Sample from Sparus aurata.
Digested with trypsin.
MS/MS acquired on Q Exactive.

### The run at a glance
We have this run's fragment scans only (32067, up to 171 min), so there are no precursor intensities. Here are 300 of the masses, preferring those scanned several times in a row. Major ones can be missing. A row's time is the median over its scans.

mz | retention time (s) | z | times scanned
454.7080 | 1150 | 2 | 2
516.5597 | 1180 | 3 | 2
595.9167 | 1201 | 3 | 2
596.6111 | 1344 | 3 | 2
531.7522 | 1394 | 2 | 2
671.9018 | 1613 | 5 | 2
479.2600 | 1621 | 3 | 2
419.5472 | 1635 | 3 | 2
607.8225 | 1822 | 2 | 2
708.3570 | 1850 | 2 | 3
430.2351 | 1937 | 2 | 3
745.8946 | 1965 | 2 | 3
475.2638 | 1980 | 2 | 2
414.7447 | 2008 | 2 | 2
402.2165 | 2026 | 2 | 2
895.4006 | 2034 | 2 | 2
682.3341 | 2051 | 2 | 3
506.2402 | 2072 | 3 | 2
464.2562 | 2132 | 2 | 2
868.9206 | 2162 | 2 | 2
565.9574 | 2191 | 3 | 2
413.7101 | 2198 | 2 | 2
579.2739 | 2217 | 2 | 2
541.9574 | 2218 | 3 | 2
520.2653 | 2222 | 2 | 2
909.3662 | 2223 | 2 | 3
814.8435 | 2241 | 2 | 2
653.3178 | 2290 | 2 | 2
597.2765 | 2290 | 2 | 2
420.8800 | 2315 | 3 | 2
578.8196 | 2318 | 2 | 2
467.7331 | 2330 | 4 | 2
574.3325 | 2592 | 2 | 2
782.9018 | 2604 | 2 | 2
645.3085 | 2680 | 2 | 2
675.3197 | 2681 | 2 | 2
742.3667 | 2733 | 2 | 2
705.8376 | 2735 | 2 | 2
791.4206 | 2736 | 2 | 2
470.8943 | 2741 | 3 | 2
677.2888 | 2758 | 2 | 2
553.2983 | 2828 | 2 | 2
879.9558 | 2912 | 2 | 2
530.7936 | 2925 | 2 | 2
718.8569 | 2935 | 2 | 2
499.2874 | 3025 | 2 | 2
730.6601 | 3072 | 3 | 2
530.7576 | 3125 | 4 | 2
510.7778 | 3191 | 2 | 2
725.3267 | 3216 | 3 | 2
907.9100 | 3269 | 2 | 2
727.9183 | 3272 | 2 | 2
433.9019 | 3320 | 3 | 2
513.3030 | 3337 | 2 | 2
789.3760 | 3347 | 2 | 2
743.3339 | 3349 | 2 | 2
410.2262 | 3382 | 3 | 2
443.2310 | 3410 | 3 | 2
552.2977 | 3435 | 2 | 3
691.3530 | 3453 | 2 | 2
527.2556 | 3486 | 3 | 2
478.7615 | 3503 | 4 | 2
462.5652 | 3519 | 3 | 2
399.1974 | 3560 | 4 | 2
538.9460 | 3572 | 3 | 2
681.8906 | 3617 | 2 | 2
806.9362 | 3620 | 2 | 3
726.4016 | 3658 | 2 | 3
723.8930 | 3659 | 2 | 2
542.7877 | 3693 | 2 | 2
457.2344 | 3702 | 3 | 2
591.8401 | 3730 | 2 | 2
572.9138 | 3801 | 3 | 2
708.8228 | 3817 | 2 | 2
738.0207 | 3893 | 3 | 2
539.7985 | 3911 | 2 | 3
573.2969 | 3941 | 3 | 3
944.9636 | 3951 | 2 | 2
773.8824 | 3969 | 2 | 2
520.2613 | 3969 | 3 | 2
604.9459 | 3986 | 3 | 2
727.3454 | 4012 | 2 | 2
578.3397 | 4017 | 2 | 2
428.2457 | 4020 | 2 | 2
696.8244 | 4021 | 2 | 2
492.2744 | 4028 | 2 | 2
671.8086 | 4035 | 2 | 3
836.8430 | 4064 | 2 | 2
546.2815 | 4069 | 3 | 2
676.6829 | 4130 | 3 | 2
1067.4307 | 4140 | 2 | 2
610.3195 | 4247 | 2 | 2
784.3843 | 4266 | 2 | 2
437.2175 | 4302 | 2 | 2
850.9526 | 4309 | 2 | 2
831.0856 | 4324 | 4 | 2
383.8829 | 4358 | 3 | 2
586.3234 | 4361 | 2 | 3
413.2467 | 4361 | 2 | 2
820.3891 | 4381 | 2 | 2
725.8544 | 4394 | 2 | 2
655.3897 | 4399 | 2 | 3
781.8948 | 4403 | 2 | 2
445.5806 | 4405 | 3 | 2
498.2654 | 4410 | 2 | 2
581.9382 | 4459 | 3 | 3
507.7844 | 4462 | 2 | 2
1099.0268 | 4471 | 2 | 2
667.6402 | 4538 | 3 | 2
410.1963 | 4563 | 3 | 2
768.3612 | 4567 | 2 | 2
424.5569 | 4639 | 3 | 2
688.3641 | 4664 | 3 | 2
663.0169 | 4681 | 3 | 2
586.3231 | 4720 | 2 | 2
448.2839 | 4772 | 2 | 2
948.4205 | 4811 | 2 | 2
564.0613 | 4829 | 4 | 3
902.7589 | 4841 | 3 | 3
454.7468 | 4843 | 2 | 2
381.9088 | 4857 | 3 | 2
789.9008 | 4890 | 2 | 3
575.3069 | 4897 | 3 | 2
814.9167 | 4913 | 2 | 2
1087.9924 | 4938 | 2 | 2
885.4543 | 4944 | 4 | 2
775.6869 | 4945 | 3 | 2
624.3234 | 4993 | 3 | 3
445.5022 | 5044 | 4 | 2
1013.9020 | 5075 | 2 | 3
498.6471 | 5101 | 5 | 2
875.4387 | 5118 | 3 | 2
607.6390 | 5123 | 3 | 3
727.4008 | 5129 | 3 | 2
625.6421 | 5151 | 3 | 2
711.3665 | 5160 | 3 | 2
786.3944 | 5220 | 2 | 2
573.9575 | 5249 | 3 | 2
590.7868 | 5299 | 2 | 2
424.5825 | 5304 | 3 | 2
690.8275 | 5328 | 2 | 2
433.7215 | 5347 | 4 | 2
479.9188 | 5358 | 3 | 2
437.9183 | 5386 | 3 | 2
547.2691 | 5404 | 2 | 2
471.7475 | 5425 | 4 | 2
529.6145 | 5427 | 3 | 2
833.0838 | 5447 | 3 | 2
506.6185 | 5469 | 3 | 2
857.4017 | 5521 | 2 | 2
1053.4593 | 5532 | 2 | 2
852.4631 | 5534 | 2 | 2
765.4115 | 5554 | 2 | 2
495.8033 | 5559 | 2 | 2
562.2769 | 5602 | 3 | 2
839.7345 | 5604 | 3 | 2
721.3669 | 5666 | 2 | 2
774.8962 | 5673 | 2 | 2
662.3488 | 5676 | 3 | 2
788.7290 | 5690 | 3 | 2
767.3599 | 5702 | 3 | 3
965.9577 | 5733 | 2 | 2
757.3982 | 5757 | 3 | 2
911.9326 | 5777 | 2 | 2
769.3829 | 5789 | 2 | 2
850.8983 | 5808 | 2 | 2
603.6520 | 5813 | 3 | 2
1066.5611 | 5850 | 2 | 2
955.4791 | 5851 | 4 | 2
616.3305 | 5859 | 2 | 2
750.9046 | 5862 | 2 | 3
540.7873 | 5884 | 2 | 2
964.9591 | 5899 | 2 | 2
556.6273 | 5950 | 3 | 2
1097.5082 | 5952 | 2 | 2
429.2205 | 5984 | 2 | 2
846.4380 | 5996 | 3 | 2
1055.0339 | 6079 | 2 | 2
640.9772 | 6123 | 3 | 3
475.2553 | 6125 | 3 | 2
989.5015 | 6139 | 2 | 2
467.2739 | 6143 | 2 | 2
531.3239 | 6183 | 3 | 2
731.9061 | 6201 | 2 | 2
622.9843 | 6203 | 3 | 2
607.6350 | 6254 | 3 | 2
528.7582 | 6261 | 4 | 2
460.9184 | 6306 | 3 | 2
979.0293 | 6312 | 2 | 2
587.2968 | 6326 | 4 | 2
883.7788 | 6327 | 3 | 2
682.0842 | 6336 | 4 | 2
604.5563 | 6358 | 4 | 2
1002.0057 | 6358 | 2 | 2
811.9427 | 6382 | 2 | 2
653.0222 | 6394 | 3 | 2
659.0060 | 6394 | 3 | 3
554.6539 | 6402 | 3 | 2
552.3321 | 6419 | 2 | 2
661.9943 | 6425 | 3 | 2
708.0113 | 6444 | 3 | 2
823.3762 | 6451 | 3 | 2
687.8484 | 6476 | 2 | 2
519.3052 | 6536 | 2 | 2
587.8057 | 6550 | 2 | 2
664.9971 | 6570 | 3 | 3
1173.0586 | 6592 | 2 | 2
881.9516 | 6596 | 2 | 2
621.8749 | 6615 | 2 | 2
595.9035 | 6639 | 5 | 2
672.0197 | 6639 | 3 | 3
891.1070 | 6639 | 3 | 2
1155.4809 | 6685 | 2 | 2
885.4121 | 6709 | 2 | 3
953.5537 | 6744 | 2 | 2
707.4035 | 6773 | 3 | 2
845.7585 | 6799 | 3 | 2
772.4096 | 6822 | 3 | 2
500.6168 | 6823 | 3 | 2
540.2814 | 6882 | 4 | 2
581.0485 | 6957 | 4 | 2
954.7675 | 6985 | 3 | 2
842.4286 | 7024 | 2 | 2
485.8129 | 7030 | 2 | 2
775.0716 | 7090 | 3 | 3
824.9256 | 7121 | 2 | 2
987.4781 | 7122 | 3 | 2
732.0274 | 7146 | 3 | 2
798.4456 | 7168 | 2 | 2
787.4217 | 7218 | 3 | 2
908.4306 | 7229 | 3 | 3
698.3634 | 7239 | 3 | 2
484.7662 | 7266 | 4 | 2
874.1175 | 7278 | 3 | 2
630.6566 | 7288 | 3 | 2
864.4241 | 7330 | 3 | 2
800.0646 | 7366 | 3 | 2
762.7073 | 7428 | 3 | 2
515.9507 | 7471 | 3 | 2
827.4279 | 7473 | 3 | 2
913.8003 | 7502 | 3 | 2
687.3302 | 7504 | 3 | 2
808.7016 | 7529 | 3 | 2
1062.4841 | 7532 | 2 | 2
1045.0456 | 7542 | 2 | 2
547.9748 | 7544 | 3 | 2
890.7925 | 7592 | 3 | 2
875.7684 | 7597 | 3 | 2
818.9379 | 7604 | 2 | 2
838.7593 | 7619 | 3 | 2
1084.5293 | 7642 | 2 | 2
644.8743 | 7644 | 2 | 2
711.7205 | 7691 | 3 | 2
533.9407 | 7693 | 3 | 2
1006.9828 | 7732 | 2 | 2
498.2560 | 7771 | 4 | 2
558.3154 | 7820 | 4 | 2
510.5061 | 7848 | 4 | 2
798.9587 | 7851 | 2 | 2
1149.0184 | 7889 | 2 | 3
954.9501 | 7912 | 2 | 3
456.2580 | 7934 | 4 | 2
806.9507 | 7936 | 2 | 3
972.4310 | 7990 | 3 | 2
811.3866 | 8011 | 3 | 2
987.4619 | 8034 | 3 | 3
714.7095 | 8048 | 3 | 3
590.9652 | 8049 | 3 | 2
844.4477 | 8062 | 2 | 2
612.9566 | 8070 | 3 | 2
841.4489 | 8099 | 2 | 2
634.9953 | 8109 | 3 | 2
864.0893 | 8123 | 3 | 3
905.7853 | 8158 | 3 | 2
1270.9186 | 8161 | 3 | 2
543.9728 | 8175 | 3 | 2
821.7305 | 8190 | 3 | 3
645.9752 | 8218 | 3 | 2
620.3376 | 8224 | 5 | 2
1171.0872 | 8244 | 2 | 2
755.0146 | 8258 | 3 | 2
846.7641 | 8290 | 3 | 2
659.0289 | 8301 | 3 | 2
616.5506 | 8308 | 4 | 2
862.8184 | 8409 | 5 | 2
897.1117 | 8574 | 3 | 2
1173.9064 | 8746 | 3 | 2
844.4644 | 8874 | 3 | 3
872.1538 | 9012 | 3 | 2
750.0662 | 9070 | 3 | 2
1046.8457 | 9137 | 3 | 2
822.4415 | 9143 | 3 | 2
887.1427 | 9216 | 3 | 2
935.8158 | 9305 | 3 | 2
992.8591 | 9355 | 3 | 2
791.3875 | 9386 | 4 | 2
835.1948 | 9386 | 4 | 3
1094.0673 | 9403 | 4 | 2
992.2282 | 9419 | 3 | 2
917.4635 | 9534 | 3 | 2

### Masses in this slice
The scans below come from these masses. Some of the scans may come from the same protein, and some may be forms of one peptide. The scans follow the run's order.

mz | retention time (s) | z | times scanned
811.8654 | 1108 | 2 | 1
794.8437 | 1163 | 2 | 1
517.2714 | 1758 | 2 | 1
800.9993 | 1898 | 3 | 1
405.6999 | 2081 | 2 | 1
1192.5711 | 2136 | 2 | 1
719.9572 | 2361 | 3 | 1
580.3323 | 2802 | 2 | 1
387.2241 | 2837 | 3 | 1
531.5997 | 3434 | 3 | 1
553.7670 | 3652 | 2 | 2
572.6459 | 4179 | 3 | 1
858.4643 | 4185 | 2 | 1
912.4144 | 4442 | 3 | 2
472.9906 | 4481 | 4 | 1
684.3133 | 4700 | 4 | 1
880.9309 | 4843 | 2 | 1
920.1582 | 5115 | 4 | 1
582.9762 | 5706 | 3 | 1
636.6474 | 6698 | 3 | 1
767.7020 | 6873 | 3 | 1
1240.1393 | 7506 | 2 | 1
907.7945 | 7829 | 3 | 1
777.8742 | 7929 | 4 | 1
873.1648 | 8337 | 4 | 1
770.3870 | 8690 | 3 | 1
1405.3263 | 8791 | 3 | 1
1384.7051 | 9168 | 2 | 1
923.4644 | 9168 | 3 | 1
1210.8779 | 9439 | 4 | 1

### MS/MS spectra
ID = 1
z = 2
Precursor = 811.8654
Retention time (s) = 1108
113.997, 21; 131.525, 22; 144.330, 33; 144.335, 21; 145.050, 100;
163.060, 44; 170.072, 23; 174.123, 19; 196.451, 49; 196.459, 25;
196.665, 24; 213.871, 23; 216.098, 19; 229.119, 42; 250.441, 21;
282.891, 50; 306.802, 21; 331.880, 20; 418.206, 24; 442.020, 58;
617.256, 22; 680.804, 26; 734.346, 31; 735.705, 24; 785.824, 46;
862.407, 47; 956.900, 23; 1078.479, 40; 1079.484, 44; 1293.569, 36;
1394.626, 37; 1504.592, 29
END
Best match: VETSGASEQTSQQDR (confidence 90%)
Protein: Lysozyme g (LOC115585860, A0A671VMJ6)
Interpreted peaks:
y3 418.206
y6 734.346
y7 862.407
y9 1078.479
y12 1293.569
y13 1394.626
b2 229.119
int SGA 216.098
y9 M+1 1079.484

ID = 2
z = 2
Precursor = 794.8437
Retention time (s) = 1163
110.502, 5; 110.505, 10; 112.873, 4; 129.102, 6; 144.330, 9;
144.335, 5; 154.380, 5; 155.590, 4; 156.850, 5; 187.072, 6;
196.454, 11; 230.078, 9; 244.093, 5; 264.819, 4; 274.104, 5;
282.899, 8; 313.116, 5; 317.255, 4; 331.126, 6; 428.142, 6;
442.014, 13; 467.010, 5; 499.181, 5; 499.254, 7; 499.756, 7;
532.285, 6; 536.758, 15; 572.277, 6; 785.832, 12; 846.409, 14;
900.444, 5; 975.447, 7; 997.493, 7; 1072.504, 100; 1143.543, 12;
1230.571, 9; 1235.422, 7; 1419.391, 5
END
Best match: DGGESAPEGEQQTQR (confidence 99%)
Protein: Y box binding protein 1 (YBX1, A0A671TKV3)
Interpreted peaks:
y4 532.285
y7 846.409
y8 975.447
y9 1072.504
y9^2+ 536.758
y10 1143.543
y10^2+ 572.277
y11 1230.571
b3 230.078
b5-H2O 428.142
b6-H2O 499.181
int GE 187.072
int GGE 244.093
int GES 274.104
int GGES 331.126

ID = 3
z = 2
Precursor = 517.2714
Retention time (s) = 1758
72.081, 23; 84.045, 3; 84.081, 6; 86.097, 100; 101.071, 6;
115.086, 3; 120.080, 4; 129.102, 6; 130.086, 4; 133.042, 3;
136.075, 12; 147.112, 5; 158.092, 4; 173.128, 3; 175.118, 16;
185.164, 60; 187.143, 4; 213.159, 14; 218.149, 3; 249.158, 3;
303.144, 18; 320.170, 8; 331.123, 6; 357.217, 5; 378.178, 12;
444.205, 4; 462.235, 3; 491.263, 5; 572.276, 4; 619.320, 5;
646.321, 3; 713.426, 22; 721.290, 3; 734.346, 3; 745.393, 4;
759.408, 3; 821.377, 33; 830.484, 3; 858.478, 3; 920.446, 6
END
Best match: IVSDQLC(+57.02)AK (confidence 99%)
Protein: IST1 homolog (IST1, A0A671TQV3)
Interpreted peaks:
y1 147.112
y2 218.149
y3 378.178
y4 491.263
y5 619.320
y6 734.346
y7 821.377
y8 920.446
b2 213.159
y1-H2O 129.102
y1-NH3 130.086
a2 185.164
int SDQ 331.123
int SDQL 444.205
imm V 72.081
imm Q-NH3 84.045
imm K-NH3 84.081
imm L/I 86.097
imm Q 101.071
imm C(cam) 133.042

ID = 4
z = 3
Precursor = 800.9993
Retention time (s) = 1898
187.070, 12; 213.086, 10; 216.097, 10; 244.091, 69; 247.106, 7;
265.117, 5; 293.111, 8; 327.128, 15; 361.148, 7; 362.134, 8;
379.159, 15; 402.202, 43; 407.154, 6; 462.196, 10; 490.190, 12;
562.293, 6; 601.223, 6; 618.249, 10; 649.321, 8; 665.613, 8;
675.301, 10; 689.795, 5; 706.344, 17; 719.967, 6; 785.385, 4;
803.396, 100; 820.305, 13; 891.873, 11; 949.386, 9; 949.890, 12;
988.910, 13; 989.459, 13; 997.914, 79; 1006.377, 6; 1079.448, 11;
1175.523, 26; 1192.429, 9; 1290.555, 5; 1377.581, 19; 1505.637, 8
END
Best match: GGEYPDNYQSDGEGEPGSGSRDK (confidence 99%)
Protein: Y box binding protein 1 (YBX1, A0A671TKV3)
Interpreted peaks:
y5 562.293
y6 649.321
y7 706.344
y8 803.396
y8^2+ 402.202
y10 989.459
y12 1175.523
y13 1290.555
y14 1377.581
y15 1505.637
y17^2+ 891.873
y18^2+ 949.386
y19^2+ 997.914
y20^2+ 1079.448
y20^3+ 719.967
b3 244.091
b4 407.154
y8-H2O 785.385
y19-H2O^2+ 988.910
b6-H2O 601.223
b9-H2O 1006.377
a3 216.097
a4 379.159
int GE 187.070
int PD 213.086
int EY-CO 265.117
int EY 293.111
int PDN 327.128
int YPDN 490.190
int PDNYQ 618.249
y18^2+ M+1 949.890

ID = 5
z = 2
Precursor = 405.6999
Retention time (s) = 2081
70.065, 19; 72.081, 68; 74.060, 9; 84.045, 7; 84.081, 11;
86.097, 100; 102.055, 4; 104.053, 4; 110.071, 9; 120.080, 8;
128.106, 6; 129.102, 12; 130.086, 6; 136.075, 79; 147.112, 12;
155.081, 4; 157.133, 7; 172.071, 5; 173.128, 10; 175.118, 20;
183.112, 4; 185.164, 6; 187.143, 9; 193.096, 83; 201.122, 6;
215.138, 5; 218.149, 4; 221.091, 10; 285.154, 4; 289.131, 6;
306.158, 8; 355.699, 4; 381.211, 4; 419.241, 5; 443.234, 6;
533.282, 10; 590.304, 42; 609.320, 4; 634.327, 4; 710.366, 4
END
Best match: GYGNIMR (confidence 99%)
Protein: Lysozyme g (LOC115585860, A0A671VMJ6)
Interpreted peaks:
y1 175.118
y2 306.158
y3 419.241
y4 533.282
y5 590.304
b2 221.091
y2-NH3 289.131
a2 193.096
int GN 172.071
int GNI 285.154
imm L/I 86.097
imm M 104.053
imm Y 136.075

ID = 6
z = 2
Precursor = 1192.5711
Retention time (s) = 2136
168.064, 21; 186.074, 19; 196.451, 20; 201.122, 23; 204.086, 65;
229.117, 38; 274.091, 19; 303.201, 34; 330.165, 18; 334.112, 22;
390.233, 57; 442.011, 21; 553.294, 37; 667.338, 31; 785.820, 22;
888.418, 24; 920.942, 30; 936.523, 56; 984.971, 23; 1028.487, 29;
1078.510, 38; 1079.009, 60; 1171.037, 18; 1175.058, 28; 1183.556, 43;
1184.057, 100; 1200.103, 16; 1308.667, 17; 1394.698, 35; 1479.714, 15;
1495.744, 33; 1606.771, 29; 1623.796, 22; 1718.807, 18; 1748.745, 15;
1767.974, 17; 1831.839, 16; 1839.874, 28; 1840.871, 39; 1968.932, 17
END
Compared with scan 1, the neutral mass is about 761.41 Da heavier. Recurring here: that scan's b2. Shifted by that mass: that scan's y6 to 1495.744 (y13 here), y7 to 1623.796 (y14 here), y9 to 1839.874 (y16 here).
Best match: VETSGASEQTSQQDRLNYSGVK (confidence 99%)
Protein: Lysozyme g (LOC115585860, A0A671VMJ6)
Interpreted peaks:
y3 303.201
y4 390.233
y5 553.294
y6 667.338
y8 936.523
y12 1394.698
y13 1495.744
y14 1623.796
y16 1839.874
y20^2+ 1078.510
b2 229.117
b3 330.165
b17 1831.839
y14-NH3 1606.771
a2 201.122
p-H2O^2+ 1183.556
p-NH3^2+ 1184.057
y20^2+ M+1 1079.009
y16 M+1 1840.871

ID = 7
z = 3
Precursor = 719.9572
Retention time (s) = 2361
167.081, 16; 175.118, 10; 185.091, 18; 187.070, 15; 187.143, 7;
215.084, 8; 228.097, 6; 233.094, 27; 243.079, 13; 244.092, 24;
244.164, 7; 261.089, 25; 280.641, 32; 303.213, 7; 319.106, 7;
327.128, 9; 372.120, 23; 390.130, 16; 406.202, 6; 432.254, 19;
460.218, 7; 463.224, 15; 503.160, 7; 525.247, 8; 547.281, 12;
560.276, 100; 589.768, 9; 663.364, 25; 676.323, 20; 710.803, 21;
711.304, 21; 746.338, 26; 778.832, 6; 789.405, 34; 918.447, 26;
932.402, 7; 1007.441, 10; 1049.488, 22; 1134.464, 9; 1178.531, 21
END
Compared with scan 4, the neutral mass is about 243.13 Da lighter. Shared peaks include scan 4's b3. Moved by the same mass, divided by the ion's charge: that scan's y6 to 406.202 (y4 here), y7 to 463.224 (y5 here), y8 to 560.276 (y6 here), y8^2+ to 280.641 (y6^2+ here), y10 to 746.338 (y8 here).
Best match: GGEYPDNYQSDGEGEPGSGSR (confidence 90%)
Protein: Y box binding protein 1 (YBX1, A0A671TKV3)
Interpreted peaks:
y1 175.118
y4 406.202
y5 463.224
y6 560.276
y6^2+ 280.641
y8 746.338
y10 932.402
y12 1134.464
b3 244.092
int PDN 327.128
Looks chimeric with: EMEMELEDERK, charge 2, m/z 719.81; its peaks: b2 261.089, y2 303.213, b3 390.130, y3 432.254, y4 547.281, y5 676.323, y6 789.405, y7 918.447, y8 1049.488, y9 1178.531

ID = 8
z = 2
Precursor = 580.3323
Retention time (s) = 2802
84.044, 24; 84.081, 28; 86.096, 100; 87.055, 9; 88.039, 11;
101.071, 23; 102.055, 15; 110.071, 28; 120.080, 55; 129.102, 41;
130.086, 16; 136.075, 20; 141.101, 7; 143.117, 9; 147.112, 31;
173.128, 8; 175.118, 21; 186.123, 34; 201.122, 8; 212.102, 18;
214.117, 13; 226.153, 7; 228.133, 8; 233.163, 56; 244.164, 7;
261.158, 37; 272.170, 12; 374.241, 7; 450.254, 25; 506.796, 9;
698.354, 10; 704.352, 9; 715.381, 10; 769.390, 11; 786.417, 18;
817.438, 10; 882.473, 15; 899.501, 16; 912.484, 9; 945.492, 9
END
Best match: FILATGERPR (confidence 99%)
Protein: thioredoxin-disulfide reductase (NADPH) (TXNRD3, A0A671V0E3)
Interpreted peaks:
y1 175.118
y2 272.170
y6 715.381
y7 786.417
y8 899.501
y8^2+ 450.254
y9^2+ 506.796
b2 261.158
b3 374.241
y6-NH3 698.354
y7-NH3 769.390
y8-NH3 882.473
a2 233.163
imm E-H2O 84.044
imm L/I 86.096
imm E 102.055
imm F 120.080

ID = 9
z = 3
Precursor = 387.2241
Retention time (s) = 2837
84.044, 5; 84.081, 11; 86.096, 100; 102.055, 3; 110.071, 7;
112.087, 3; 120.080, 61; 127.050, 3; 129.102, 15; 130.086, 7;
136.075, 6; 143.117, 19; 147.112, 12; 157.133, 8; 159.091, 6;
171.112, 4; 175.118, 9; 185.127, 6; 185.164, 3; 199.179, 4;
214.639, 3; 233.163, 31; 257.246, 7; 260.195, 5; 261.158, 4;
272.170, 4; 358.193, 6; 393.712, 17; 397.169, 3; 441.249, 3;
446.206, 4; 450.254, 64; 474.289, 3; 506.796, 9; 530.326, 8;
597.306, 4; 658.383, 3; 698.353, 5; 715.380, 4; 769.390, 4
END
Same neutral mass as scan 8, in a different charge state. Shared peaks include that scan's b2, y1, y2, y6, y8^2+ and y9^2+.
Best match: FILATGERPR (confidence 99%)
Protein: thioredoxin-disulfide reductase (NADPH) (TXNRD3, A0A671V0E3)
Interpreted peaks:
y1 175.118
y2 272.170
y3^2+ 214.639
y6 715.380
y6^2+ 358.193
y7^2+ 393.712
y8^2+ 450.254
y9^2+ 506.796
b2 261.158
y5-NH3 597.306
y6-NH3 698.353
y7-NH3 769.390
y8-H2O^2+ 441.249
a2 233.163
int LA-CO 157.133
int LA 185.127
imm E-H2O 84.044
imm L/I 86.096
imm E 102.055
imm R-NH3 112.087
imm F 120.080

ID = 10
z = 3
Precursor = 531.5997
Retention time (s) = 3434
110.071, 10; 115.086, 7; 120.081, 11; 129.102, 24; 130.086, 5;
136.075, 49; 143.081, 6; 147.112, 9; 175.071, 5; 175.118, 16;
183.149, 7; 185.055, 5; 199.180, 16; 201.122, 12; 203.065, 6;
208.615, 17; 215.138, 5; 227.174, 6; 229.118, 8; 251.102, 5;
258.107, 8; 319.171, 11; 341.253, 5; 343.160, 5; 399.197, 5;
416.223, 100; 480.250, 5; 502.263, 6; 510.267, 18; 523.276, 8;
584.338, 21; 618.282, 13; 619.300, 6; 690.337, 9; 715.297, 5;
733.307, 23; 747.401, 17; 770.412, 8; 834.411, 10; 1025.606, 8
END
Best match: unknown

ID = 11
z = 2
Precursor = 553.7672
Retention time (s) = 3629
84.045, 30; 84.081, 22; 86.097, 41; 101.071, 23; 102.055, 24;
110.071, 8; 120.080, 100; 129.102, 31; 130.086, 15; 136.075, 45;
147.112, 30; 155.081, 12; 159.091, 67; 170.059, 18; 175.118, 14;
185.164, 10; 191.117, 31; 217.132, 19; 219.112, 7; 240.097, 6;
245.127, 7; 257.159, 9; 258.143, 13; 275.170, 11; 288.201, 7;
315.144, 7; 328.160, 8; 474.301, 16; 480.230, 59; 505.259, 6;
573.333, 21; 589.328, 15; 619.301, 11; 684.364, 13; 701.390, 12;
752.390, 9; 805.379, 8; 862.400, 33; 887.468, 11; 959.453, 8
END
Best match: FPGWNTEQK (confidence 99%)
Protein: Lysozyme g (LOC115585860, A0A671VMJ6)
Interpreted peaks:
y1 147.112
y2 275.170
y4 505.259
y5 619.301
y6 805.379
y7 862.400
y8 959.453
y8^2+ 480.230
b2 245.127
y1-H2O 129.102
y1-NH3 130.086
y2-H2O 257.159
y2-NH3 258.143
a2 217.132
int PG 155.081
imm E-H2O 84.045
imm K-NH3 84.081
imm Q 101.071
imm E 102.055
imm F 120.080
imm W 159.091

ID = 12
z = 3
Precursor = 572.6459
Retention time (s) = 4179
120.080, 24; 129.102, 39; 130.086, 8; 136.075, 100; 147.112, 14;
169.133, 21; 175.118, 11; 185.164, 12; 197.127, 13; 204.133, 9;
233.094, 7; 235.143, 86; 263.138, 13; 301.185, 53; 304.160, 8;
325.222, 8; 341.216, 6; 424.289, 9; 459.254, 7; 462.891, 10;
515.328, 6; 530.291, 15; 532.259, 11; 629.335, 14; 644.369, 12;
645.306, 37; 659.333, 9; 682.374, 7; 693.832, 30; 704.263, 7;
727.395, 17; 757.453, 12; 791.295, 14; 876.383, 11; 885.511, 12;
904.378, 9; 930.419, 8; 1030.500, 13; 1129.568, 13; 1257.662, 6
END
Best match: YVPVKVEELEAGTPGK (confidence 99%)
Protein: thioredoxin-disulfide reductase (NADPH) (TXNRD3, A0A671V0E3)
Interpreted peaks:
y1 147.112
y2 204.133
y3 301.185
y6 530.291
y7 659.333
y10 1030.500
y11 1129.568
y14^2+ 727.395
b2 263.138
b4 459.254
b11 1257.662
b11^2+ 629.335
y1-H2O 129.102
y1-NH3 130.086
a2 235.143
int VP-CO 169.133
int VP 197.127
int PVK 325.222
int VPVK 424.289
int PVKVEE 682.374
imm Y 136.075

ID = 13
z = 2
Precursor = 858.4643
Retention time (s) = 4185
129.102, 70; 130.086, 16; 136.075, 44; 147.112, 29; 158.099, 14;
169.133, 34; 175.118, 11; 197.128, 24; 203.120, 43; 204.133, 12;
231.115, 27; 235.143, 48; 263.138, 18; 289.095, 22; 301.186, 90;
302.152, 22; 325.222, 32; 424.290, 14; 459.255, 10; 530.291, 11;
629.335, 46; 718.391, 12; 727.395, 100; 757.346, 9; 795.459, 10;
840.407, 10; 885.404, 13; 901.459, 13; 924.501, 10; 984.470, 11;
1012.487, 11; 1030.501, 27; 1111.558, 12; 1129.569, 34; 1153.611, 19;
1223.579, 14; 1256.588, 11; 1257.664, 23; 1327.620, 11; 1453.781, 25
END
Same neutral mass as scan 12, in a different charge state and at about the same time. Shared peaks include that scan's b11^2+, y1, y2, y3, y6, y10, y11 and y14^2+.
Best match: YVPVKVEELEAGTPGK (confidence 99%)
Protein: thioredoxin-disulfide reductase (NADPH) (TXNRD3, A0A671V0E3)
Interpreted peaks:
y1 147.112
y2 204.133
y3 301.186
y6 530.291
y9 901.459
y10 1030.501
y11 1129.569
y14 1453.781
y14^2+ 727.395
b2 263.138
b4 459.255
b11 1257.664
b11^2+ 629.335
y1-H2O 129.102
y1-NH3 130.086
y10-H2O 1012.487
y11-H2O 1111.558
y14-H2O^2+ 718.391
a2 235.143
int VP-CO 169.133
int VP 197.128
int PVK 325.222
int VPVK 424.290
imm Y 136.075

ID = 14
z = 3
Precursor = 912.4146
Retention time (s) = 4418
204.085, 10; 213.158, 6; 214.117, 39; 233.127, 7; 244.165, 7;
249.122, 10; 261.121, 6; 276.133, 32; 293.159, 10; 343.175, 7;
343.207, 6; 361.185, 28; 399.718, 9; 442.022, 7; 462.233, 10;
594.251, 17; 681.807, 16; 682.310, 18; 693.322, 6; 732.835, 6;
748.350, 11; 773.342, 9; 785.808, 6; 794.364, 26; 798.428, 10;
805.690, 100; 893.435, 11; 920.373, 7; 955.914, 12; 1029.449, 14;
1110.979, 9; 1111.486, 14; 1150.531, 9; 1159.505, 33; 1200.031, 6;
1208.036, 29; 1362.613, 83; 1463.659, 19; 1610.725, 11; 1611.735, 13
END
Best match: RYPPYFGGEGDENQGGPDQGNRPAR isolated at M+1 (confidence 90%)
Protein: Y box binding protein 1 (YBX1, A0A671TKV3)
Interpreted peaks:
y3 343.207
y7 798.428
y7^2+ 399.718
y14^2+ 748.350
y15 1610.725
y19^2+ 955.914
y20^2+ 1029.449
y21^2+ 1110.979
y22^2+ 1159.505
y22^3+ 773.342
y23^2+ 1208.036
y23^3+ 805.690
y21^2+ M+1 1111.486
y15 M+1 1611.735

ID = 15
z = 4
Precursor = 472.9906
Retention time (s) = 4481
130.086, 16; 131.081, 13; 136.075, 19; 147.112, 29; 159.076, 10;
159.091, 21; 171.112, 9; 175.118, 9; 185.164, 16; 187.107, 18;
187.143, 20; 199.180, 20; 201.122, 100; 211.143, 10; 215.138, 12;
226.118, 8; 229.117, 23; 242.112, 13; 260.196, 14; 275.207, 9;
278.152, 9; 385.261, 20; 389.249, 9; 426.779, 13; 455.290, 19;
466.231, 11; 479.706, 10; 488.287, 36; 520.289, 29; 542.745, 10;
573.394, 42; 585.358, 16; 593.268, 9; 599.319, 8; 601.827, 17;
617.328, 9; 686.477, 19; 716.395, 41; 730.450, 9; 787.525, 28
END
Best match: TPYVC(+57.02)HAELNAIMNKK (confidence 90%)
Protein: Deoxycytidylate deaminase (A0A671VX37)
Interpreted peaks:
y1 147.112
y2 275.207
y3 389.249
y4 520.289
b8^2+ 479.706
b10^2+ 593.268
y1-NH3 130.086
a2 171.112
imm Y 136.075

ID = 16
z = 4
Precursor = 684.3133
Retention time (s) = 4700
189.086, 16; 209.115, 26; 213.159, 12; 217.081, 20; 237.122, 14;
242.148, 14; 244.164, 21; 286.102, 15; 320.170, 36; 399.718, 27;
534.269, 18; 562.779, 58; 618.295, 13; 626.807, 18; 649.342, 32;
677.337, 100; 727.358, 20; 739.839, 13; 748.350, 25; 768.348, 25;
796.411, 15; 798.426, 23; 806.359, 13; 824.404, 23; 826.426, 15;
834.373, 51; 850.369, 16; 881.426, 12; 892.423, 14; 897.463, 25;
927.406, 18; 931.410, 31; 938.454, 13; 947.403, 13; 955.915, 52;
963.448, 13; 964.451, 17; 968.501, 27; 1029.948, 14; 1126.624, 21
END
Best match: RYPPYFGGEGDENQGGPDQGNRPAR (confidence 90%)
Protein: Y box binding protein 1 (YBX1, A0A671TKV3)
Interpreted peaks:
y7 798.426
y7^2+ 399.718
y10^2+ 534.269
y11^2+ 562.779
y12^2+ 626.807
y14^2+ 748.350
y16^2+ 834.373
y18^2+ 927.406
y19^2+ 955.915
b2 320.170
b3^2+ 209.115
b5 677.337
b6 824.404
b7 881.426
b8 938.454
y12-NH3^2+ 618.295
y14-NH3^2+ 739.839
y19-NH3^2+ 947.403
a5 649.342
a6 796.411

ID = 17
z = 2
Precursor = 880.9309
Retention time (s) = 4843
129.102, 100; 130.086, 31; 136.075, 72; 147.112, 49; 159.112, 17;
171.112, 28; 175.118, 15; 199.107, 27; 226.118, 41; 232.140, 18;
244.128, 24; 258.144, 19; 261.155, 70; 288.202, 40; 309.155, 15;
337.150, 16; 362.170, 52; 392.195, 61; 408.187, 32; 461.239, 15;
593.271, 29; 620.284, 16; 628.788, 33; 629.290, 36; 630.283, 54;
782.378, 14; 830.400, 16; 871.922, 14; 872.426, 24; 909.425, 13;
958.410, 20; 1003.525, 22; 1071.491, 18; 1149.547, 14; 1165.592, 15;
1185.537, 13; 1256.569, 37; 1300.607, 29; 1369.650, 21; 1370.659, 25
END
Compared with scan 15, the neutral mass is about 128.09 Da lighter. The peaks in common include scan 15's b10^2+ and y1. Shifted by that mass: scan 15's y3 to 261.155 (y2 here), y4 to 392.195 (y3 here).
Best match: TPYVC(+57.02)HAELNAIMNK (confidence 99%)
Protein: Deoxycytidylate deaminase (A0A671VX37)
Interpreted peaks:
y1 147.112
y2 261.155
y3 392.195
y9 1003.525
y11 1300.607
y14^2+ 830.400
b2 199.107
b3 362.170
b4 461.239
b8 958.410
b9 1071.491
b10 1185.537
b10^2+ 593.271
b11 1256.569
b11^2+ 628.788
b12 1369.650
y1-H2O 129.102
y1-NH3 130.086
y2-NH3 244.128
a2 171.112
p-H2O^2+ 871.922
imm Y 136.075
b11^2+ M+1 629.290
p-H2O^2+ M+1 872.426
b12 M+1 1370.659

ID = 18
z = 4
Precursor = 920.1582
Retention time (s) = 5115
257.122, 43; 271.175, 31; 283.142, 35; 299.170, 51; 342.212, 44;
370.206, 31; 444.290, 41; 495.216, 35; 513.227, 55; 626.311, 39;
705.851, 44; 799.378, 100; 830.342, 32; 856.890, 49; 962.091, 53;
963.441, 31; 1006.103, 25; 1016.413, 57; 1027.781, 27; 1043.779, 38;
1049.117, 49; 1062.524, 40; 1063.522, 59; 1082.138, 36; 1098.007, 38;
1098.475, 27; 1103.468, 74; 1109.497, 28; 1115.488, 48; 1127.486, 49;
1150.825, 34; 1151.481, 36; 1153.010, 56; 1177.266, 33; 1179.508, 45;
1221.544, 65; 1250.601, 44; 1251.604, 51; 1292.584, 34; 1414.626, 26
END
Best match: GGIAAYNM(+15.99)GDGNVHSYENVDGSTTGRDYSNDVVAR (confidence 90%)
Protein: a variant or close relative of Lysozyme g (LOC115585860, A0A671VMJ6)
Interpreted peaks:
y4 444.290
y11 1251.604
y15^2+ 799.378
y16^2+ 856.890
y18^2+ 963.441
y20^2+ 1109.497
y21^2+ 1153.010
y22^2+ 1221.544
y27^3+ 962.091
y29^3+ 1049.117
y30^3+ 1103.468
y32^3+ 1150.825
b4 299.170
b5 370.206
a4 271.175
a5 342.212

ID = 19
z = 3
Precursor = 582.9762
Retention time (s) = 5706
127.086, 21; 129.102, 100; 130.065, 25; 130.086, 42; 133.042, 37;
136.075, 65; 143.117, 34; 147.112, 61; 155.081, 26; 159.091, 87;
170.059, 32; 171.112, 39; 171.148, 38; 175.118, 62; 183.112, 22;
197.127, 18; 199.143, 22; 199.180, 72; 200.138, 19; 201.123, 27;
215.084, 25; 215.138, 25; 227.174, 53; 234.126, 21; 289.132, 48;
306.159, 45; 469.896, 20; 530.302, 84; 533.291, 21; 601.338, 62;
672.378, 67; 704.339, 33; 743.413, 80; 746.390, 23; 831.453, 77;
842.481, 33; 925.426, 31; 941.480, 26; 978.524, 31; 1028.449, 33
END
Best match: VATMSQSSIVAAAGNIAR (confidence 90%)
Protein: Nuclear pore complex protein Nup155 (NUP155, A0A671YH61)
Interpreted peaks:
y1 175.118
y5 530.302
y6 601.338
y7 672.378
y8 743.413
y9 842.481
b2 171.112
a2 143.117

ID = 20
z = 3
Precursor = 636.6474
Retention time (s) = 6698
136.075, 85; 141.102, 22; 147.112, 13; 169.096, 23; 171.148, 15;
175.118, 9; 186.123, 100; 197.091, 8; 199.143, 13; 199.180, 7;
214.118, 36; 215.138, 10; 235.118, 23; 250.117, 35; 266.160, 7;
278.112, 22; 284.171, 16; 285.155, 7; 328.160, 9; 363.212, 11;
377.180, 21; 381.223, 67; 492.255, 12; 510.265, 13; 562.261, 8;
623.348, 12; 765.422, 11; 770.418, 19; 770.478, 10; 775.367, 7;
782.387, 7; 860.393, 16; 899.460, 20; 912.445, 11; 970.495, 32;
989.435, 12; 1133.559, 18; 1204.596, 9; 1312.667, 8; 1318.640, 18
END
Best match: NVNYVNAYAEFIEPHK (confidence 99%)
Protein: thioredoxin-disulfide reductase (NADPH) (TXNRD3, A0A671V0E3)
Interpreted peaks:
y1 147.112
y2 284.171
y3 381.223
y4 510.265
y5 623.348
y6 770.418
y7 899.460
y8 970.495
y9 1133.559
y10 1204.596
y11 1318.640
b2 214.118
b3 328.160
b7 775.367
y2-H2O 266.160
y3-H2O 363.212
y4-H2O 492.255
b2-NH3 197.091
a2 186.123
int PH 235.118
int NY-CO 250.117
int NY 278.112
int VNA 285.155
int VNY 377.180
imm Y 136.075

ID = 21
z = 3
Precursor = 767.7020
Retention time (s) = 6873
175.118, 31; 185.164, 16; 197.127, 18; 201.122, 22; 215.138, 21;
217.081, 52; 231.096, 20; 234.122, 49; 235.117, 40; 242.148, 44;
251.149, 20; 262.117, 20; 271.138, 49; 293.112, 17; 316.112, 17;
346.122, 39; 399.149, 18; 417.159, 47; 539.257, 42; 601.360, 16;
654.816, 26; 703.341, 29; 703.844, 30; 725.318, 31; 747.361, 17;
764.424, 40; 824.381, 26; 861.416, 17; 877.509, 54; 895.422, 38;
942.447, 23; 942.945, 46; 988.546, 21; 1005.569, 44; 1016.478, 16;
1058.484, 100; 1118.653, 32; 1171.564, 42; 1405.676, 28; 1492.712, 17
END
Best match: GVNFYEVSPHIYAVADNSYR (confidence 99%)
Protein: Myosin Ic, paralog b (MYO1C, A0A671Y6T2)
Interpreted peaks:
y1 175.118
y4 539.257
y6 725.318
y7 824.381
y8 895.422
y9 1058.484
y10 1171.564
y11^2+ 654.816
y12 1405.676
y12^2+ 703.341
y13 1492.712
y16^2+ 942.447
b3 271.138
b12^2+ 703.844
int NF-CO 234.122
int PH 235.117
int AVA 242.148
int HI 251.149
int NF 262.117
int YE 293.112
y16^2+ M+1 942.945

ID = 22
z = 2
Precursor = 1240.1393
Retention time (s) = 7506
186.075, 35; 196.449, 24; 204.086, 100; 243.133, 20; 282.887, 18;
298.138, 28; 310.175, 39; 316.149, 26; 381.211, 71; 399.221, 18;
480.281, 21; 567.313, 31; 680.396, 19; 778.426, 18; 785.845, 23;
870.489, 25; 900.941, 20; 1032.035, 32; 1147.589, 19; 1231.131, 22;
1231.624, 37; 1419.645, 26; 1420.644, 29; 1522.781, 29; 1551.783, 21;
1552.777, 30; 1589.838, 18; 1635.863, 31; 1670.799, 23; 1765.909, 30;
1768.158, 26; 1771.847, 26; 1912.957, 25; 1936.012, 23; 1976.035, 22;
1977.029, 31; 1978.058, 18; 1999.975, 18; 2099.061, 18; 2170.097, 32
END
Best match: no reliable match

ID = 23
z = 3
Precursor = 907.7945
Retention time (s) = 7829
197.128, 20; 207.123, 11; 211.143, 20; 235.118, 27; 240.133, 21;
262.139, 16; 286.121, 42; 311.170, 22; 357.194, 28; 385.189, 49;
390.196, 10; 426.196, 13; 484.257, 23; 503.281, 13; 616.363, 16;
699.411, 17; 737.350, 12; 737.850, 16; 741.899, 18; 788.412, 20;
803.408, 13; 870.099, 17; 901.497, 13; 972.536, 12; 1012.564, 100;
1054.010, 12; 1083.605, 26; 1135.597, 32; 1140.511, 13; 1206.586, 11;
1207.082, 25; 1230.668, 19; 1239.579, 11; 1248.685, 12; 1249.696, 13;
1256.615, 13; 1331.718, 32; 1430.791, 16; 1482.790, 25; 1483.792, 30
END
Best match: IPVNDEEQTNVPHIYAIGDILQDK (confidence 99%)
Protein: thioredoxin-disulfide reductase (NADPH) (TXNRD3, A0A671V0E3)
Interpreted peaks:
y2 262.139
y3 390.196
y4 503.281
y5 616.363
y7 788.412
y8 901.497
y9 972.536
y10 1135.597
y11 1248.685
y13 1482.790
y13^2+ 741.899
y21^2+ 1206.586
y23^3+ 870.099
b2 211.143
b10 1140.511
b11 1239.579
b13^2+ 737.350
y6-H2O^2+ 357.194
y11-H2O 1230.668
int PVN 311.170
int PVND 426.196
b13^2+ M+1 737.850
y21^2+ M+1 1207.082
y11 M+1 1249.696
y13 M+1 1483.792

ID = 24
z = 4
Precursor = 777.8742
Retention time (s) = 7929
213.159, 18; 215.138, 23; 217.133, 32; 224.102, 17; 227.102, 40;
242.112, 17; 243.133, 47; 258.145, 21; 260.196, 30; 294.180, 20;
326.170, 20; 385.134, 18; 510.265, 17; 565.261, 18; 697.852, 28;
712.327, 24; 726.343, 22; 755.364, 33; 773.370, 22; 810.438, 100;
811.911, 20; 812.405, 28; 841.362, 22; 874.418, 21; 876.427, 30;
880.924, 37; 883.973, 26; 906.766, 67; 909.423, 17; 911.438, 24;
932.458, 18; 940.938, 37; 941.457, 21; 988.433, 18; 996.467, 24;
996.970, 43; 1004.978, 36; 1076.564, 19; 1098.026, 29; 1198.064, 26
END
Best match: GSPFPEVAESVQEELDTYRAQEDEVKR (confidence 90%)
Protein: Sec1 family domain-containing protein 1 (SCFD1, A0A671V9B9)
Interpreted peaks:
y11^2+ 697.852
y12^2+ 755.364
y13^2+ 811.911
y14^2+ 876.427
y16^2+ 1004.978
y18^2+ 1098.026
y20^2+ 1198.064
b3 242.112
y16-NH3^2+ 996.467
b3-H2O 224.102
p-H2O^4+ 773.370
int PEV 326.170
y16-NH3^2+ M+1 996.970

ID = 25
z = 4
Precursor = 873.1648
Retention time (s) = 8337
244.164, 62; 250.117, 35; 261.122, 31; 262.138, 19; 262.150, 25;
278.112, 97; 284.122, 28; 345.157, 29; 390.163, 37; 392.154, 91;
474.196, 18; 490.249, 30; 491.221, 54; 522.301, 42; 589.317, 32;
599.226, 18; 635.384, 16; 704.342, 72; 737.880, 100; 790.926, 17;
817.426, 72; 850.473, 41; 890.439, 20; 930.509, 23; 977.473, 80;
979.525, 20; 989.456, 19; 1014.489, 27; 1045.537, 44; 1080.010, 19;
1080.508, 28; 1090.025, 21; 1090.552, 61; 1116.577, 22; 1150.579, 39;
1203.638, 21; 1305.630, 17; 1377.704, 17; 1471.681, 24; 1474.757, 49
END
Best match: NYNVPYEPDAMVRPEVSPGEEADLIDVDLDK (confidence 90%)
Protein: IST1 homolog (IST1, A0A671TQV3)
Interpreted peaks:
y2 262.138
y4 490.249
y5 589.317
y6 704.342
y7 817.426
y8 930.509
y9 1045.537
y10 1116.577
y24^2+ 1305.630
b2 278.112
b3 392.154
b4 491.221
b4-NH3 474.196
a2 250.117
int PY 261.122
int PDA 284.122
int PYE 390.163
int PGEEAD 599.226

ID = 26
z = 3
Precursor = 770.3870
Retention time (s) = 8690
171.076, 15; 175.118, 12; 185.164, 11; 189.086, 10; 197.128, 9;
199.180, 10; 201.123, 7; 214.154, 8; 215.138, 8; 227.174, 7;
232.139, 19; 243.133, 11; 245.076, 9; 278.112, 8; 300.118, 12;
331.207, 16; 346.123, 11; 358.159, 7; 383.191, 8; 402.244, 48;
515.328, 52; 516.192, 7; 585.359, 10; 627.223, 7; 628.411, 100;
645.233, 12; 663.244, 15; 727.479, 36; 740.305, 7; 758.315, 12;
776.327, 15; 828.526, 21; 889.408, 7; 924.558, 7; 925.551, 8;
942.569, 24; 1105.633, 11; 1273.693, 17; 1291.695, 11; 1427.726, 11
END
Best match: STETDEIIEGEYNTVLIAVGR (confidence 99%)
Protein: thioredoxin-disulfide reductase (NADPH) (TXNRD3, A0A671V0E3)
Interpreted peaks:
y1 175.118
y2 232.139
y3 331.207
y4 402.244
y5 515.328
y6 628.411
y7 727.479
y8 828.526
y9 942.569
y10 1105.633
y12 1291.695
b2 189.086
b6 663.244
b7 776.327
b8 889.408
y9-H2O 924.558
y9-NH3 925.551
y12-H2O 1273.693
b2-H2O 171.076
b3-H2O 300.118
b5-H2O 516.192
b6-H2O 645.233
b7-H2O 758.315
int II-CO 199.180
int TV 201.123
int EI-CO 215.138
int II 227.174
int EI 243.133
int DE 245.076
int YN 278.112
int ETD 346.123
int DEI 358.159

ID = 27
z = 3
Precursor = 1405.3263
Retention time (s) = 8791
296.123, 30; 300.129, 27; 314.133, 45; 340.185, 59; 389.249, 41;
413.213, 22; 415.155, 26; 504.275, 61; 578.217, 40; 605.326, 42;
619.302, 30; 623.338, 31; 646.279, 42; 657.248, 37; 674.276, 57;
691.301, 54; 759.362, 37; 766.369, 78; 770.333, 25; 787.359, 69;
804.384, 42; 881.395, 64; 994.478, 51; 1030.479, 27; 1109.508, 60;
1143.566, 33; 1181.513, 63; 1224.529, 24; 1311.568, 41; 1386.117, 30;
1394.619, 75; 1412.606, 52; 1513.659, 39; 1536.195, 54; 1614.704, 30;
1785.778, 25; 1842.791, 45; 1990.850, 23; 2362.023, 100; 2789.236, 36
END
Best match: IYDNNALPELPSVPDTLPTSSFGGNTTTSDDIDFDDLTR (confidence 99%)
Protein: IST1 homolog (IST1, A0A671TQV3)
Interpreted peaks:
y3 389.249
y4 504.275
y5 619.302
y6 766.369
y7 881.395
y8 994.478
y9 1109.508
y10 1224.529
y11 1311.568
y12 1412.606
y13 1513.659
y14 1614.704
y16 1785.778
y17 1842.791
y22 2362.023
y22^2+ 1181.513
y26^2+ 1394.619
y29^2+ 1536.195
b6 691.301
b7 804.384
b9 1030.479
b10 1143.566
y26-NH3^2+ 1386.117
b6-NH3 674.276
b7-NH3 787.359
int PDT-H2O 296.123
int NNA 300.129
int PDT 314.133
int LPE 340.185
int NNAL 413.213
int DNNA 415.155
int PELPSV 623.338

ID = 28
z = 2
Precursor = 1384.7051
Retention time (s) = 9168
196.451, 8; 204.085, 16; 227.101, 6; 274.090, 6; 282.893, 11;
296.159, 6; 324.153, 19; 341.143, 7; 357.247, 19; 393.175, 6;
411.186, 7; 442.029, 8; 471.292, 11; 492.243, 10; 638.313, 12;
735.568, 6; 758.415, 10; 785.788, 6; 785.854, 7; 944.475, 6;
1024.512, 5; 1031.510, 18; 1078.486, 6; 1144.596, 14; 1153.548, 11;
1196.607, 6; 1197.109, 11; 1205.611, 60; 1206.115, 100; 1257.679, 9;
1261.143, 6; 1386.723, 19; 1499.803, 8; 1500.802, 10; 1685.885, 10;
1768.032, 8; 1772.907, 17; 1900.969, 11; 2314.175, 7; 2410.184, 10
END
Best match: ETQPPESVQSWIELLSGETWNPLK (confidence 90%)
Protein: Golgi phosphoprotein 3 (LOC115592890, A0A671UP43)
Interpreted peaks:
y3 357.247
y4 471.292
y6 758.415
y8 944.475
y9 1031.510
y10 1144.596
y11 1257.679
y12 1386.723
y13 1499.803
y14 1685.885
y15 1772.907
y16 1900.969
y21 2410.184
y21^2+ 1205.611
y21-H2O^2+ 1196.607
y21-NH3^2+ 1197.109
y22-NH3^2+ 1261.143
b3-H2O 341.143
int PE 227.101
int PPE 324.153
int PPES 411.186
int PPESVQ 638.313
y21^2+ M+1 1206.115
y13 M+1 1500.802

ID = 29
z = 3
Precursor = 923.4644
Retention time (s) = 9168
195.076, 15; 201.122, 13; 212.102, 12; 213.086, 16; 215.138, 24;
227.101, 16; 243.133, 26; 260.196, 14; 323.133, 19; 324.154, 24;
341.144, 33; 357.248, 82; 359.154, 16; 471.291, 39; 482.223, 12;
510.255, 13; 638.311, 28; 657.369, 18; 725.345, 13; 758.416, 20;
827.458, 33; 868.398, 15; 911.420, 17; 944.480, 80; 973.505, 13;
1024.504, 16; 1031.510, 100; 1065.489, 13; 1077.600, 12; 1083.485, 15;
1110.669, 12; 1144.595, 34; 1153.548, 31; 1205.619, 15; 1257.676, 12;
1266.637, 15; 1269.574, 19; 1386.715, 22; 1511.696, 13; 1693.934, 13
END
The same neutral mass as scan 28, at another charge and at about the same time. Recurring here: scan 28's y4, y6, y8, y9, y10, y11, y12 and y21^2+.
Best match: ETQPPESVQSWIELLSGETWNPLK (confidence 99%)
Protein: Golgi phosphoprotein 3 (LOC115592890, A0A671UP43)
Interpreted peaks:
y2 260.196
y3 357.248
y4 471.291
y5 657.369
y6 758.416
y8 944.480
y9 1031.510
y10 1144.595
y11 1257.676
y12 1386.715
y21^2+ 1205.619
b3 359.154
b8 868.398
b10 1083.485
b11 1269.574
b13 1511.696
b2-H2O 213.086
b3-H2O 341.144
b10-H2O 1065.489
int LS 201.122
int NP 212.102
int IE-CO 215.138
int PE 227.101
int IE 243.133
int PPE 324.154
int PPESV 510.255
int PPESVQ 638.311

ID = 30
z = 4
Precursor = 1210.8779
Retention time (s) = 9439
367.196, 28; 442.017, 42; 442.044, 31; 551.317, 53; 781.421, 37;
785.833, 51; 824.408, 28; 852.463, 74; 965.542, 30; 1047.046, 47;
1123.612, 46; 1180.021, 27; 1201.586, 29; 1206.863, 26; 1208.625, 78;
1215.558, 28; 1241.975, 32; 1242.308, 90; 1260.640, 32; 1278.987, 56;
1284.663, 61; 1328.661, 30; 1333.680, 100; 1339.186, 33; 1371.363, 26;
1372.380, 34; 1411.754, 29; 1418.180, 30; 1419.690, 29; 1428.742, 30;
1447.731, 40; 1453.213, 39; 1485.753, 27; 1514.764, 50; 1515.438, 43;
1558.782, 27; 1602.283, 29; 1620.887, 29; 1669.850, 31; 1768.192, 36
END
Best match: QTKQFFLYSLHHFSPFLHPSC(+57.02)ILTSLTLYLSLLSLQDEC(+57.02)R (confidence 40%) / VAESLDNIFQTGLVAYVDLDERAIDALREFNEEGALTVLQQFK (confidence 20%)
Protein: Semaphorin 6B (SEMA6B, A0A671XJ41), if the peptide is right
Interpreted peaks (top candidate):
y11 1333.680

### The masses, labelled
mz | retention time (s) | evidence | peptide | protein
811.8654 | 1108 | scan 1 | VETSGASEQTSQQDR | Lysozyme g (A0A671VMJ6)
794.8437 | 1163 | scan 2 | DGGESAPEGEQQTQR | YBX1
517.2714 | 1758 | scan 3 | IVSDQLC(+57.02)AK | IST1
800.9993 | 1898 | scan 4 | GGEYPDNYQSDGEGEPGSGSRDK | YBX1
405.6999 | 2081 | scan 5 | GYGNIMR | Lysozyme g (A0A671VMJ6)
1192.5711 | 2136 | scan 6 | VETSGASEQTSQQDRLNYSGVK | Lysozyme g (A0A671VMJ6)
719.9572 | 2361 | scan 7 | GGEYPDNYQSDGEGEPGSGSR | YBX1
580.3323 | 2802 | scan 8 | FILATGERPR | TXNRD3
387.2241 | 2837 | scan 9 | FILATGERPR | TXNRD3
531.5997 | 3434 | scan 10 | unassigned | -
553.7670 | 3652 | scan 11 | FPGWNTEQK | Lysozyme g (A0A671VMJ6)
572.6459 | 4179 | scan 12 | YVPVKVEELEAGTPGK | TXNRD3
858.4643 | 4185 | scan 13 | YVPVKVEELEAGTPGK | TXNRD3
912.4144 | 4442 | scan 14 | RYPPYFGGEGDENQGGPDQGNRPAR isolated at M+1 | YBX1
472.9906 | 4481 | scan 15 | TPYVC(+57.02)HAELNAIMNKK | Deoxycytidylate deaminase (A0A671VX37)
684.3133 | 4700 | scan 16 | RYPPYFGGEGDENQGGPDQGNRPAR | YBX1
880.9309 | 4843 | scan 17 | TPYVC(+57.02)HAELNAIMNK | Deoxycytidylate deaminase (A0A671VX37)
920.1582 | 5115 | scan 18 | GGIAAYNM(+15.99)GDGNVHSYENVDGSTTGRDYSNDVVAR | a variant or close relative of Lysozyme g (A0A671VMJ6)
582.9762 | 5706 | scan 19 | VATMSQSSIVAAAGNIAR | NUP155
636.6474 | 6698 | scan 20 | NVNYVNAYAEFIEPHK | TXNRD3
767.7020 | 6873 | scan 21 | GVNFYEVSPHIYAVADNSYR | MYO1C
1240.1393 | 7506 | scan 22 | unassigned | -
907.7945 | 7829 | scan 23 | IPVNDEEQTNVPHIYAIGDILQDK | TXNRD3
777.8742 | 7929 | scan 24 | GSPFPEVAESVQEELDTYRAQEDEVKR | SCFD1
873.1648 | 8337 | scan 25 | NYNVPYEPDAMVRPEVSPGEEADLIDVDLDK | IST1
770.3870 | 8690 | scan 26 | STETDEIIEGEYNTVLIAVGR | TXNRD3
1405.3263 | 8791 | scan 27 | IYDNNALPELPSVPDTLPTSSFGGNTTTSDDIDFDDLTR | IST1
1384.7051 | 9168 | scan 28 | ETQPPESVQSWIELLSGETWNPLK | Golgi phosphoprotein 3 (A0A671UP43)
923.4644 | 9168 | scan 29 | ETQPPESVQSWIELLSGETWNPLK | Golgi phosphoprotein 3 (A0A671UP43)
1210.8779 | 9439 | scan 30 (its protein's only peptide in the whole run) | QTKQFFLYSLHHFSPFLHPSC(+57.02)ILTSLTLYLSLLSLQDEC(+57.02)R (only a guess) | SEMA6B, if the peptide is right (rests on one peptide)

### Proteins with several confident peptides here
- Scans 1, 5, 6, 11 and 18: 5 peptides of Lysozyme g (LOC115585860, A0A671VMJ6) or of its close relatives.
- Scans 2, 4, 7, 14 and 16: 4 peptides of Y box binding protein 1 (YBX1, A0A671TKV3). These scans cover residues 138-160, 164-178 and 187-211 of its 300 residues.
- Scans 3, 25 and 27: 3 peptides of IST1 homolog (IST1, A0A671TQV3). These scans cover residues 119-127, 172-202 and 300-338 of its 347 residues.
- Scans 8, 9, 12, 13, 20, 23 and 26: 5 peptides of thioredoxin-disulfide reductase (NADPH) (TXNRD3, A0A671V0E3). These scans cover residues 227-242, 260-269, 354-369, 376-396 and 419-442 of its 602 residues.
- Scans 15 and 17: 2 peptides of Deoxycytidylate deaminase (A0A671VX37). These scans cover residues 82-97 of its 187 residues.